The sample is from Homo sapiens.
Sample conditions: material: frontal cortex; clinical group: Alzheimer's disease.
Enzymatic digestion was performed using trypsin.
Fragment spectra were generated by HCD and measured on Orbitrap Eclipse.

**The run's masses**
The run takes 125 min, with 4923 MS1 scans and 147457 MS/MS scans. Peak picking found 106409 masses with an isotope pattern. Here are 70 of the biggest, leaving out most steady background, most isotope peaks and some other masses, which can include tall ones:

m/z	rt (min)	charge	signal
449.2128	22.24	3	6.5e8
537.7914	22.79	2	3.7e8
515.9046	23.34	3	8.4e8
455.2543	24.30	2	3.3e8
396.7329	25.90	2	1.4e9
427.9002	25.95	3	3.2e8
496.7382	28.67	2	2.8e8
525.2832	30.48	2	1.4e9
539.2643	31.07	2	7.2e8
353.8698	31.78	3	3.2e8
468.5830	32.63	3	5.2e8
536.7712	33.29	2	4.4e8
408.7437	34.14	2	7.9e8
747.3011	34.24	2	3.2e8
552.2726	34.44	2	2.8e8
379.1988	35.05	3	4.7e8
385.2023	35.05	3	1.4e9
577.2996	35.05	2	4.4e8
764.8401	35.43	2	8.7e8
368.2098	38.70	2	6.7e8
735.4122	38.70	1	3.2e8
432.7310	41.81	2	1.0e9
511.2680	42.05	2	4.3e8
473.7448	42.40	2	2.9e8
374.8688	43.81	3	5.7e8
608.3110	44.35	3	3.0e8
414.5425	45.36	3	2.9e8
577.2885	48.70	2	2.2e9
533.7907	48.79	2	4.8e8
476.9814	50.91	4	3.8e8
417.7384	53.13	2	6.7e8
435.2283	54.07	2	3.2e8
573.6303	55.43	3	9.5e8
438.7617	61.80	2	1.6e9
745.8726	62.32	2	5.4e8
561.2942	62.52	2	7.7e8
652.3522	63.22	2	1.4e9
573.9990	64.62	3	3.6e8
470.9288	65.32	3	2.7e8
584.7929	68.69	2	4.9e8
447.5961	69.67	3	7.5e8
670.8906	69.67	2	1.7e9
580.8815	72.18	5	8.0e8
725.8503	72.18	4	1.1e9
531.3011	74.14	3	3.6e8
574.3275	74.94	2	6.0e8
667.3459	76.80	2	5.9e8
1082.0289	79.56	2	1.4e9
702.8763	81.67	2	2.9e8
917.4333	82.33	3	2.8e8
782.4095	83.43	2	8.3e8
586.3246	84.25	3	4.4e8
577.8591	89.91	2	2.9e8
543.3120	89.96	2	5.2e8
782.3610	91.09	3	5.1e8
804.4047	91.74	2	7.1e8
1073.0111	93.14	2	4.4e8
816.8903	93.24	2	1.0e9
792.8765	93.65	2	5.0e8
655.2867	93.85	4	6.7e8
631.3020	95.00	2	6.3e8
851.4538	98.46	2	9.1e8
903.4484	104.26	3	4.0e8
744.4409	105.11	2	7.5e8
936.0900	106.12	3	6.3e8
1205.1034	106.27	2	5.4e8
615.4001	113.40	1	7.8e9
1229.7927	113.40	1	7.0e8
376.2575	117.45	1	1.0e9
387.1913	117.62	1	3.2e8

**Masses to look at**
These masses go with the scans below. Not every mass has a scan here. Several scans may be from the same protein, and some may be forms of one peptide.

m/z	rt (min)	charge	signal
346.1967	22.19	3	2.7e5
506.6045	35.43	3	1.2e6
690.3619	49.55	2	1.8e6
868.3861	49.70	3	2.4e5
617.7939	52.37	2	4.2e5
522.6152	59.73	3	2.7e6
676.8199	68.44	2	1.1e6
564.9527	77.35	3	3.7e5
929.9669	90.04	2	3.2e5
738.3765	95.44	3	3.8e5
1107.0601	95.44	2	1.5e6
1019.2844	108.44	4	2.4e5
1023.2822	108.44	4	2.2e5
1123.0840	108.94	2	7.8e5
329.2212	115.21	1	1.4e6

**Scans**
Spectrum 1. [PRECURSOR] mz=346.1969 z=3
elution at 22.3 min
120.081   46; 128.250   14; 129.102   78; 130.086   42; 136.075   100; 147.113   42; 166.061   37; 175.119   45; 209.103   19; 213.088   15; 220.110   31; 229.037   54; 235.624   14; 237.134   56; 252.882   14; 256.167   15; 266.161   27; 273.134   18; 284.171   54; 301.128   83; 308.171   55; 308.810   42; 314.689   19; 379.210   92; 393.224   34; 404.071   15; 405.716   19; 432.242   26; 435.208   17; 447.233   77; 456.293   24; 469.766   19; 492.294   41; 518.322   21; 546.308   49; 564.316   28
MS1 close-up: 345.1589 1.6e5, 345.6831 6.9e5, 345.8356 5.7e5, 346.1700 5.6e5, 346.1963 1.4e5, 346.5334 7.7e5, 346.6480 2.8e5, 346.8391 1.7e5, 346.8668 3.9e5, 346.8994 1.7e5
First choice: unassigned

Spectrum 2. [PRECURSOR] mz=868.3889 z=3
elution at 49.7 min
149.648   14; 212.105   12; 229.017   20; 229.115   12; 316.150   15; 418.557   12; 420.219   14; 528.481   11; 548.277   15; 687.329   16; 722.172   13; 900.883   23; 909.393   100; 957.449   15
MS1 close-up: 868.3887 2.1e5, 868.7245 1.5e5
First choice: LSDIEEVPNYENQDGGSAHQGSTR
How sure: 0.90
From: Protocadherin Fat 3 (FAT3, Q8TDW7)
Identified fragments: b3 = 316.150; y4 = 420.219; y5 = 548.277; y17-NH3 2+ = 900.883; y17 2+ = 909.393; y10 = 957.449

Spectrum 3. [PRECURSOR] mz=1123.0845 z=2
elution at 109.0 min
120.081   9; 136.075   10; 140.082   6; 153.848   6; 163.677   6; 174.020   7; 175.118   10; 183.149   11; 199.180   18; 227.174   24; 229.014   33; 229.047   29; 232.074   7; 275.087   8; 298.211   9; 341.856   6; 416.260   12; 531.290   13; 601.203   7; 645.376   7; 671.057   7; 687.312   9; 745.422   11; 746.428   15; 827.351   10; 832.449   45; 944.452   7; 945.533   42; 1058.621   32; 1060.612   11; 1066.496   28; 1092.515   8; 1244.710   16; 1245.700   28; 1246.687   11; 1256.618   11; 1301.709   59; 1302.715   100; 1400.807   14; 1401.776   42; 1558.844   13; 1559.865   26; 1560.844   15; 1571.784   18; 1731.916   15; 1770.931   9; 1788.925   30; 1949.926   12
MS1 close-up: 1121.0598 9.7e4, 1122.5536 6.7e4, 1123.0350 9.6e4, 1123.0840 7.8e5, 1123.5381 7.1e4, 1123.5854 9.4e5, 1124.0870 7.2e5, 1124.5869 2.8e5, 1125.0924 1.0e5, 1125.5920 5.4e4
First choice: ILAC[+57.0215]GGDGTVGWILSTLDQLR
How sure: 0.99
From: Diacylglycerol kinase zeta (DGKZ, Q13574)
Identified fragments: y1 = 175.118; a2 = 199.180; b2 = 227.174; b3 = 298.211; y3 = 416.260; y4 = 531.290; b7 = 687.312; y6 = 745.422; y7 = 832.449; b10 = 944.452; y8 = 945.533; y9 = 1058.621; y10 = 1244.710; y11 = 1301.709; y12 = 1400.807; y14 = 1558.844; y17-NH3 = 1770.931

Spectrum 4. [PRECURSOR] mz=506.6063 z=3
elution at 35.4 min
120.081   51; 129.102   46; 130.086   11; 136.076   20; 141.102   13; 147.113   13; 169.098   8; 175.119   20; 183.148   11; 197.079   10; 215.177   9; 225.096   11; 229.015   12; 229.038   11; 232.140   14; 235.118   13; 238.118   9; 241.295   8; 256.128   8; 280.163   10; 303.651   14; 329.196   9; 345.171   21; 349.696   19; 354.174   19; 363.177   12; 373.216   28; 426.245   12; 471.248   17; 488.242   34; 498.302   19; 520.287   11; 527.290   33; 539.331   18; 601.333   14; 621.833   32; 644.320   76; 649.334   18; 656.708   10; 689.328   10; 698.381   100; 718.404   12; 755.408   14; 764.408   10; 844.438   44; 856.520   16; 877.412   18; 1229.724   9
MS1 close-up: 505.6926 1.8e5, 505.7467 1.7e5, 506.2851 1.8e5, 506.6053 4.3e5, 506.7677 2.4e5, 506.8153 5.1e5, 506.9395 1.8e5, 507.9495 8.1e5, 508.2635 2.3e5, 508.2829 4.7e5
First choice: KDPHQTLPLDTPR
How sure: 0.99
From: Pleckstrin homology domain-containing family A member 6 (PLEKHA6, Q9Y2H5)
Identified fragments: y1 = 175.119; b5 2+ = 303.651; b6-H2O 2+ = 345.171; y6 2+ = 349.696; b6 2+ = 354.174; internal PHQ = 363.177; y3 = 373.216; y4 = 488.242; y5 = 601.333; b6-H2O = 689.328; y6 = 698.381

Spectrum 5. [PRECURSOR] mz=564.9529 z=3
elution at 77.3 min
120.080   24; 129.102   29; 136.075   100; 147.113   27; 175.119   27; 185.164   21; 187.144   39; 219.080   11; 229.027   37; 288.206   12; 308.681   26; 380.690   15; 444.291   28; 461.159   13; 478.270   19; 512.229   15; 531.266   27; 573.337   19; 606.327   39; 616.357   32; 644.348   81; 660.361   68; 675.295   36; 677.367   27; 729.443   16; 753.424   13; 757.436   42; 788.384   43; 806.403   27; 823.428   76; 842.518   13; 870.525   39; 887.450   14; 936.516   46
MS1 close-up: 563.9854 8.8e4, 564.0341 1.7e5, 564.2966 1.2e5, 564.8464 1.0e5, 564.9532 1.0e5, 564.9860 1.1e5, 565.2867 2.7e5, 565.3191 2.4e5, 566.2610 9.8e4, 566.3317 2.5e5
First choice: TIC[+57.0215]HYIVEAGASLMK
How sure: 0.99
From: Diacylglycerol kinase zeta (DGKZ, Q13574)
Identified fragments: y1-H2O = 129.102; imm. Y = 136.075; y1 = 147.113; a2 = 187.144; internal C[+57.0215]HY = 461.159; y4 = 478.270; b4 = 512.229; y6 = 606.327; b5 = 675.295; y7 = 677.367; b6 = 788.384; y8 = 806.403; b7 = 887.450
Probable co-eluting peptide: YRPNIILYSEGVLR (3+), giving y1 = 175.119; y2 = 288.206; y4 = 444.291; b4 = 531.266; y5 = 573.337; b6 = 757.436; y7 = 823.428; b7 = 870.525; y8 = 936.516

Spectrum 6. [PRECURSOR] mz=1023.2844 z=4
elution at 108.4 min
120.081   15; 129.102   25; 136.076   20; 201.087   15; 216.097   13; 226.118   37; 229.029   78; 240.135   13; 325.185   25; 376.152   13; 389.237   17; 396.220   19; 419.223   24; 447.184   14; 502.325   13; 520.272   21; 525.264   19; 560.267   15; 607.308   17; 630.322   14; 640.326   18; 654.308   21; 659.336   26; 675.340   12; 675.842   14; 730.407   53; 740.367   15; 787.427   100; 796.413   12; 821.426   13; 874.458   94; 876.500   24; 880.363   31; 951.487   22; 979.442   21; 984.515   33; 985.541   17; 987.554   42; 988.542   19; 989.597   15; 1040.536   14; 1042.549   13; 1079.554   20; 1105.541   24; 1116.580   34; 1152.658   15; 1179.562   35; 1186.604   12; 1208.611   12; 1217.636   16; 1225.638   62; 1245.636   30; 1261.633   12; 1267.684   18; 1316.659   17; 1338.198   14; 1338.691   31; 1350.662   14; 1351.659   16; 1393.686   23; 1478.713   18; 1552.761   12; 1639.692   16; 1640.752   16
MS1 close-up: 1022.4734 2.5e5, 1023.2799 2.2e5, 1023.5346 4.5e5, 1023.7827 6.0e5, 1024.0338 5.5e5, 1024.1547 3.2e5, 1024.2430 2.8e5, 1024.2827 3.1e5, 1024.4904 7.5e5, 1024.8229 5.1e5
First choice: KAEAFQLYQEAAQLDM[+15.9949]LLEKLPQVAEEISGPLTSANK
How sure: 0.99
From: Flotillin-1 (FLOT1, O75955)
Identified fragments: imm. F = 120.081; y1-H2O = 129.102; imm. Y = 136.076; internal AE = 201.087; internal PQ = 226.118; internal PQV = 325.185; internal LDM[+15.9949] = 376.152; y4 = 419.223; y5 = 520.272; internal PQVAE = 525.264; b11 2+ = 640.326; internal PQVAEE = 654.308; b6 = 675.340; b12 2+ = 675.842; y7 = 730.407; y8 = 787.427; b14 2+ = 796.413; y9 = 874.458; b8 = 951.487; y10 = 987.554; b18 2+ = 1040.536; b9 = 1079.554; y11 = 1116.580; b10 = 1208.611; b21 2+ = 1225.638; y12 = 1245.636; b11-H2O = 1261.633; y13 = 1316.659; b23 2+ = 1338.198; b23 2+ iso1 = 1338.691; b12 = 1350.662; b12 iso1 = 1351.659; b13 = 1478.713

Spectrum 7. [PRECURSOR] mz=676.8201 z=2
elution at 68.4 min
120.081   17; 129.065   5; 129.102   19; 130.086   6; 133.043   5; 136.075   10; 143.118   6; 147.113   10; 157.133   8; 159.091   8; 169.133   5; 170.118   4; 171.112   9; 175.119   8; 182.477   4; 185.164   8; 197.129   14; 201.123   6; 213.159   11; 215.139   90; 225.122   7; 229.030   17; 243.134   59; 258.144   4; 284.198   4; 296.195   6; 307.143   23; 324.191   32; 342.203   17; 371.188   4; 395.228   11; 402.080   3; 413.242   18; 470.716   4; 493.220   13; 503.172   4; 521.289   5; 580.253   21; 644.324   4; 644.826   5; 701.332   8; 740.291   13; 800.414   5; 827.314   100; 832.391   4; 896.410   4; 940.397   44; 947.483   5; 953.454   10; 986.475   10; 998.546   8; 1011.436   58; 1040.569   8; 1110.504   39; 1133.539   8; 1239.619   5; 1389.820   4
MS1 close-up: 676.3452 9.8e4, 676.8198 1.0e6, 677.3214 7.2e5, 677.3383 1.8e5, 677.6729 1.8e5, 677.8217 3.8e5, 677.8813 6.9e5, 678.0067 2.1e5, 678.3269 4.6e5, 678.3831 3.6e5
First choice: EIVAISC[+57.0215]SWC[+57.0215]K
How sure: 0.99
From: Diacylglycerol kinase zeta (DGKZ, Q13574) (or a close relative)
Identified fragments: y1-H2O = 129.102; y1-NH3 = 130.086; imm. C(cam) = 133.043; internal VA-CO = 143.118; y1 = 147.113; imm. W = 159.091; internal VA = 171.112; internal IV-CO = 185.164; internal IS = 201.123; internal IV = 213.159; a2 = 215.139; b2-H2O = 225.122; b2 = 243.134; internal IVA = 284.198; y2 = 307.143; b3-H2O = 324.191; b3 = 342.203; b4-H2O = 395.228; b4 = 413.242; y3 = 493.220; y4 = 580.253; y5 = 740.291; y6 = 827.314; y7 = 940.397; y8 = 1011.436; y9 = 1110.504

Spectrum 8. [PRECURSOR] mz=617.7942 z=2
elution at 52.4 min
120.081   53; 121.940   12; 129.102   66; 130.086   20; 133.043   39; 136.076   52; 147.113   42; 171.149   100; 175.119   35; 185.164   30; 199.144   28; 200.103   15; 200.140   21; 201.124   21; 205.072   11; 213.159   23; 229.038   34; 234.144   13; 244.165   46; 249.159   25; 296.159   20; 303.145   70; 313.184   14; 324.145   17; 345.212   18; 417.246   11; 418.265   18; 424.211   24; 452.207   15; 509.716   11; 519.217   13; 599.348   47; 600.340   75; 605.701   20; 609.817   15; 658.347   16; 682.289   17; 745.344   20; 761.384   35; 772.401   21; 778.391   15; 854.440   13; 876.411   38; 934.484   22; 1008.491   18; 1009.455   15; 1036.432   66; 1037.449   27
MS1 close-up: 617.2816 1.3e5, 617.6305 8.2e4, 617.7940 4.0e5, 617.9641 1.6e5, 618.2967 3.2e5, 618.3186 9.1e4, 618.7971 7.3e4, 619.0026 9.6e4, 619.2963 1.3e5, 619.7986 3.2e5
First choice: VVC[+57.0215]DGMDLTPK
How sure: 0.99
From: Diacylglycerol kinase zeta (DGKZ, Q13574)
Identified fragments: y1-H2O = 129.102; y1-NH3 = 130.086; imm. C(cam) = 133.043; y1 = 147.113; a2 = 171.149; b2 = 199.144; y2 = 244.165; y3 = 345.212; y9-H2O 2+ = 509.716; y7 = 761.384; y8 = 876.411; y9 = 1036.432

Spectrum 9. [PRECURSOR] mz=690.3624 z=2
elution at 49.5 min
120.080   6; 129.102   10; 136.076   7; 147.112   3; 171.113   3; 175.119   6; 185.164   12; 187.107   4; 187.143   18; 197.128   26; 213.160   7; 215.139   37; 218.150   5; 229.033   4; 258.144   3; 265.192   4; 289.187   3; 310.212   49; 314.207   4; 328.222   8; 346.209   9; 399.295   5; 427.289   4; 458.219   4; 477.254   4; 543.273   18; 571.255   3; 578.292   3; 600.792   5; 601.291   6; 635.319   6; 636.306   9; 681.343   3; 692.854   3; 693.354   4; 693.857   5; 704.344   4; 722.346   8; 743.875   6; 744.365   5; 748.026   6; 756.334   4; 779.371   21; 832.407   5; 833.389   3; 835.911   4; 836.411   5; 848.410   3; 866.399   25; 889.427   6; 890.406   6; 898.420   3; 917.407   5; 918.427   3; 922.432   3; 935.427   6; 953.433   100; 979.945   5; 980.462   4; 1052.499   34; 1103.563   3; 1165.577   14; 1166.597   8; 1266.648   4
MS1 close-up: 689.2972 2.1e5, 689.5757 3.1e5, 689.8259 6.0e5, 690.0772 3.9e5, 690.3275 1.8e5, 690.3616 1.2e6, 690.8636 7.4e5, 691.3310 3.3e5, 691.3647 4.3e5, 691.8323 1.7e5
First choice: ITLVSSGSGTMGAAK
How sure: 0.99
From: Flotillin-1 (FLOT1, O75955)
Identified fragments: y1-H2O = 129.102; y1 = 147.112; internal LV-CO = 185.164; internal VS = 187.107; a2 = 187.143; b2-H2O = 197.128; internal LV = 213.160; b2 = 215.139; y2 = 218.150; y3 = 289.187; b3-H2O = 310.212; internal TLV = 314.207; b3 = 328.222; y4 = 346.209; a4 = 399.295; b4 = 427.289; y5 = 477.254; y6 = 578.292; y7 = 635.319; y8-H2O = 704.344; y8 = 722.346; y9 = 779.371; y10 = 866.399; y11-H2O = 935.427; y11 = 953.433; y12 = 1052.499; y13 = 1165.577; y14 = 1266.648

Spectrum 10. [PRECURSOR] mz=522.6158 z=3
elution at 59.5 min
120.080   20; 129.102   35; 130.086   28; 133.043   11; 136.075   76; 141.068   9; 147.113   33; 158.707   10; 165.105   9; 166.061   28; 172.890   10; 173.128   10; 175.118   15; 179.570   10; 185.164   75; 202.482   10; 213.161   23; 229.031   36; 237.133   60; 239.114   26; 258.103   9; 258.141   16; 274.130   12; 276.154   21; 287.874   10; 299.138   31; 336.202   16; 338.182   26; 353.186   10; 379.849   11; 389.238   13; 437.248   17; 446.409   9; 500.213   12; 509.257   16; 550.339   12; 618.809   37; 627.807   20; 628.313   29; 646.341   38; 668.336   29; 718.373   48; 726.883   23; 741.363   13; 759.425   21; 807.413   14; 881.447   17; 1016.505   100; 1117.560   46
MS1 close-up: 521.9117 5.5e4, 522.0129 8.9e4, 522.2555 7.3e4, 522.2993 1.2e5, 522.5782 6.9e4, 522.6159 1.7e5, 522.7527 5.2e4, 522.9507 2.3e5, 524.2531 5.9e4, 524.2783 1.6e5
First choice: IVVHTPC[+57.0215]IEQLEK
How sure: 0.99
From: Diacylglycerol kinase zeta (DGKZ, Q13574)
Identified fragments: y1-H2O = 129.102; y1-NH3 = 130.086; imm. C(cam) = 133.043; y1 = 147.113; a2 = 185.164; b2 = 213.161; internal VH = 237.133; internal HT = 239.114; y2-H2O = 258.141; y2 = 276.154; internal VVH = 336.202; internal VHT = 338.182; y3 = 389.238; internal VVHT = 437.248; b5 = 550.339; y10-H2O 2+ = 618.809; y10 2+ = 627.807; y10 2+ iso1 = 628.313; y5 = 646.341; y11-H2O 2+ = 668.336; y12-NH3 2+ = 718.373; y12 2+ = 726.883; internal PC[+57.0215]IEQL = 741.363; y6 = 759.425; b7 = 807.413; y8 = 1016.505; y9 = 1117.560

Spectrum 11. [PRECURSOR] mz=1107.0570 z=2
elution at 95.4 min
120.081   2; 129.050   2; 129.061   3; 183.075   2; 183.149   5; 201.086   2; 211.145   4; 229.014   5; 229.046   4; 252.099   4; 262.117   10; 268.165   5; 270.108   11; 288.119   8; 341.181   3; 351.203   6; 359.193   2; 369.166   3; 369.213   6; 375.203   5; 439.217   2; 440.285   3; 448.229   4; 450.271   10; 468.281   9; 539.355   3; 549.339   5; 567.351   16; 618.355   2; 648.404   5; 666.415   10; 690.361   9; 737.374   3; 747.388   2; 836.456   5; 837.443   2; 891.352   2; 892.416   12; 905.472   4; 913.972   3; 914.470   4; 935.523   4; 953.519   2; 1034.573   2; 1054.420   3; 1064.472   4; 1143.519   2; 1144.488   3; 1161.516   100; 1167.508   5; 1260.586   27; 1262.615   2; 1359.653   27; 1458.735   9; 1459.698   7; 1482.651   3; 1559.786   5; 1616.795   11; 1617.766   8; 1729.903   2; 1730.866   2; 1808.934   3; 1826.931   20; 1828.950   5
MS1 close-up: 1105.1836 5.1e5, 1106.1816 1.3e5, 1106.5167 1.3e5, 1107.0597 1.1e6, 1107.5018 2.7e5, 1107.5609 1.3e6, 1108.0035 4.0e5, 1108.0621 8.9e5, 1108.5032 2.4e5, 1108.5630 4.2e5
First choice: EASVPLGTVVVPGDSDLELC[+57.0215]R
How sure: 0.99
From: Diacylglycerol kinase zeta (DGKZ, Q13574)
Identified fragments: b2-H2O = 183.075; internal PL-CO = 183.149; b2 = 201.086; internal PL = 211.145; internal PLG = 268.165; b3-H2O = 270.108; b3 = 288.119; internal PLGT = 369.213; y3 = 448.229; internal PLGTV = 468.281; internal PLGTVV = 567.351; y5 = 690.361; b8-H2O = 737.374; b9-H2O = 836.456; y7 = 892.416; y17-NH3 2+ = 905.472; y17 2+ = 913.972; y17 2+ iso1 = 914.470; b10-H2O = 935.523; b10 = 953.519; b11-H2O = 1034.573; y9 = 1064.472; y10-H2O = 1143.519; y10-NH3 = 1144.488; y10 = 1161.516; y11 = 1260.586; y12 = 1359.653; y13 = 1458.735; y14 = 1559.786; y15 = 1616.795; y16 = 1729.903; y17-H2O = 1808.934; y17 = 1826.931
Probable co-eluting peptide: FNIVEEDTVLYC[+57.0215]YEYEK (2+), giving b2 = 262.117; b3 = 375.203; y3 = 439.217; y6 = 891.352; y7 = 1054.420; y8 = 1167.508; y11 = 1482.651

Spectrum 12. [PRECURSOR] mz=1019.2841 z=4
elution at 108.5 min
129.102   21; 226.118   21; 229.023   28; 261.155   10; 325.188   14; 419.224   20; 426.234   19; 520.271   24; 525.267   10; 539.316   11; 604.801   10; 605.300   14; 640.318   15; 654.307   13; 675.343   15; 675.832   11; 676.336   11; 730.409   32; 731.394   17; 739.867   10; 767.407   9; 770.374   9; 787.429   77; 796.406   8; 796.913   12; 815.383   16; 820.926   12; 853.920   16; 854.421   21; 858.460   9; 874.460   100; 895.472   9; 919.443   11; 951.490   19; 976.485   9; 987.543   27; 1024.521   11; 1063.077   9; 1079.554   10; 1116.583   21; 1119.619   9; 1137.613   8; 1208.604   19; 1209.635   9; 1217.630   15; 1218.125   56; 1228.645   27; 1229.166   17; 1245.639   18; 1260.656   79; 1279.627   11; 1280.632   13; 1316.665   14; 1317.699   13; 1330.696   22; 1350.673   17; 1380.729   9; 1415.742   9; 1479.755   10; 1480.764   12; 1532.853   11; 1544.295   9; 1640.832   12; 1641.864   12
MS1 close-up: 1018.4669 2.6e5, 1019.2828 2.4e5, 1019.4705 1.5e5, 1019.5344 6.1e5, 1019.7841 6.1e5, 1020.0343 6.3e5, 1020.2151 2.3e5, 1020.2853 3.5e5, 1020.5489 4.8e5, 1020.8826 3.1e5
Against scan 6, this peptide measures about 16.00 Da lighter. Shared peaks include scan 6's y5, y7, y8, y9, y10, y11, y12 and y13. Moved by the same mass, divided by the ion's charge: that scan's b21 2+ to 1217.630.
First choice: KAEAFQLYQEAAQLDMLLEKLPQVAEEISGPLTSANK
How sure: 0.99
From: Flotillin-1 (FLOT1, O75955)
Identified fragments: y1-H2O = 129.102; internal PQ = 226.118; y2 = 261.155; internal PQV = 325.188; y4 = 419.224; y5 = 520.271; internal PQVAE = 525.267; b10 2+ = 604.801; b10 2+ iso1 = 605.300; b11 2+ = 640.318; internal PQVAEE = 654.307; b6 = 675.343; b12 2+ = 675.832; b12 2+ iso1 = 676.336; y7 = 730.409; b13 2+ = 739.867; y8 = 787.429; b14 2+ = 796.406; b14 2+ iso1 = 796.913; y16 2+ = 820.926; b15 2+ = 853.920; b15 2+ iso1 = 854.421; y9 = 874.460; b16 2+ = 919.443; b8 = 951.490; y10 = 987.543; b9 = 1079.554; y11 = 1116.583; b10 = 1208.604; b21 2+ = 1217.630; y12 = 1245.639; b11 = 1279.627; b11 iso1 = 1280.632; y13 = 1316.665; b12 = 1350.673; y14 = 1415.742; b26 2+ = 1479.755; b27 2+ = 1544.295; y16 = 1640.832

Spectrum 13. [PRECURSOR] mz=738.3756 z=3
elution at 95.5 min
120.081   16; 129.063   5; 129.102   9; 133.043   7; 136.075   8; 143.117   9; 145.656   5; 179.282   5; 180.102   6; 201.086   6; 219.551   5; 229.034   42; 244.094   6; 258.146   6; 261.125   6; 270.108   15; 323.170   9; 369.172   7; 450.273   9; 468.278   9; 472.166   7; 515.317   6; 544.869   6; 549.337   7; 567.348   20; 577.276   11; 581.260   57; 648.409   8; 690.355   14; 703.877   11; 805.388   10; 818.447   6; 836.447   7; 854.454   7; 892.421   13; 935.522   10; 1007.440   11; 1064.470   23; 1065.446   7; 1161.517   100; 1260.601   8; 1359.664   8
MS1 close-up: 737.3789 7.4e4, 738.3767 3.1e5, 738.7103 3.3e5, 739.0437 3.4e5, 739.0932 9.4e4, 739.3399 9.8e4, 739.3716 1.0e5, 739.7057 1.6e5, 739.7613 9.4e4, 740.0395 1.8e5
Same neutral mass as scan 11, in a different charge state and at about the same time. Recurring here: that scan's b2, y5, y7, y9, y10, y11 and y12.
First choice: EASVPLGTVVVPGDSDLELC[+57.0215]R
How sure: 0.99
From: Diacylglycerol kinase zeta (DGKZ, Q13574)
Identified fragments: imm. C(cam) = 133.043; b2 = 201.086; internal ASV = 258.146; b3-H2O = 270.108; b4-H2O = 369.172; internal PLGTV = 468.278; internal PGDSD = 472.166; internal PLGTVV = 567.348; y4 = 577.276; y10 2+ = 581.260; y5 = 690.355; y6 = 805.388; b9-H2O = 836.447; b9 = 854.454; y7 = 892.421; b10-H2O = 935.522; y8 = 1007.440; y9 = 1064.470; y10 = 1161.517; y11 = 1260.601; y12 = 1359.664

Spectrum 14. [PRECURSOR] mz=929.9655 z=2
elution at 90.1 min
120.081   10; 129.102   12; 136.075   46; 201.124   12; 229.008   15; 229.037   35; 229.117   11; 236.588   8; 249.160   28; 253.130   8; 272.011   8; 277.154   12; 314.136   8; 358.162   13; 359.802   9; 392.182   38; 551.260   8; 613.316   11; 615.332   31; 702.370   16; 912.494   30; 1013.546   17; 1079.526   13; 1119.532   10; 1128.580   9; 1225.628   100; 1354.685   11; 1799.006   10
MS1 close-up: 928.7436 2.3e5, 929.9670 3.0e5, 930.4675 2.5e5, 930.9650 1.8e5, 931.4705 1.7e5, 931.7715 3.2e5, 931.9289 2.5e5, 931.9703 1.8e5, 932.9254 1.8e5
First choice: YIDLEPDTPLSPEELK
How sure: 0.99
From: Pleckstrin homology domain-containing family A member 6 (PLEKHA6, Q9Y2H5)
Identified fragments: y1-H2O = 129.102; imm. Y = 136.075; internal LS = 201.124; internal ID = 229.117; a2 = 249.160; b2 = 277.154; internal PDT = 314.136; internal DLE = 358.162; b3 = 392.182; y11 2+ = 613.316; y5 = 615.332; y6 = 702.370; y8 = 912.494; y9 = 1013.546; y10 = 1128.580; y11 = 1225.628; y12 = 1354.685

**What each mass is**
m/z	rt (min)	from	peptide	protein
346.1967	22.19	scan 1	unknown	-
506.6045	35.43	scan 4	KDPHQTLPLDTPR	PLEKHA6
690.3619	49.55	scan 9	ITLVSSGSGTMGAAK	FLOT1
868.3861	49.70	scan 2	LSDIEEVPNYENQDGGSAHQGSTR	FAT3
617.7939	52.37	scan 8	VVC[+57.0215]DGMDLTPK	DGKZ
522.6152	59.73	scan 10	IVVHTPC[+57.0215]IEQLEK	DGKZ
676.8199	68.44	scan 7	EIVAISC[+57.0215]SWC[+57.0215]K	DGKZ (or a close relative)
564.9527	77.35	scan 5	TIC[+57.0215]HYIVEAGASLMK	DGKZ
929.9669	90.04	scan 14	YIDLEPDTPLSPEELK	PLEKHA6
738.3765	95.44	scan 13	EASVPLGTVVVPGDSDLELC[+57.0215]R	DGKZ
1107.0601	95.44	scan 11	EASVPLGTVVVPGDSDLELC[+57.0215]R	DGKZ
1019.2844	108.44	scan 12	KAEAFQLYQEAAQLDMLLEKLPQVAEEISGPLTSANK	FLOT1
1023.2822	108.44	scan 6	KAEAFQLYQEAAQLDM[+15.9949]LLEKLPQVAEEISGPLTSANK	FLOT1
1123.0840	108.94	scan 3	ILAC[+57.0215]GGDGTVGWILSTLDQLR	DGKZ
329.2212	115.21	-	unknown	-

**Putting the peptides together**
- Scans 3, 5, 7, 8, 10, 11 and 13: 6 peptides of Diacylglycerol kinase zeta (DGKZ, Q13574). These scans cover residues 135-147, 201-211, 348-368, 506-516, 668-688 and 872-886 of its 928 residues. 1 of the peptides could also come from a close relative.
- Scans 4 and 14: 2 peptides of Pleckstrin homology domain-containing family A member 6 (PLEKHA6, Q9Y2H5). These scans cover residues 734-746 and 930-945 of its 1048 residues.
- Scans 6, 9 and 12: 2 peptides of Flotillin-1 (FLOT1, O75955). These scans cover residues 341-392 of its 427 residues.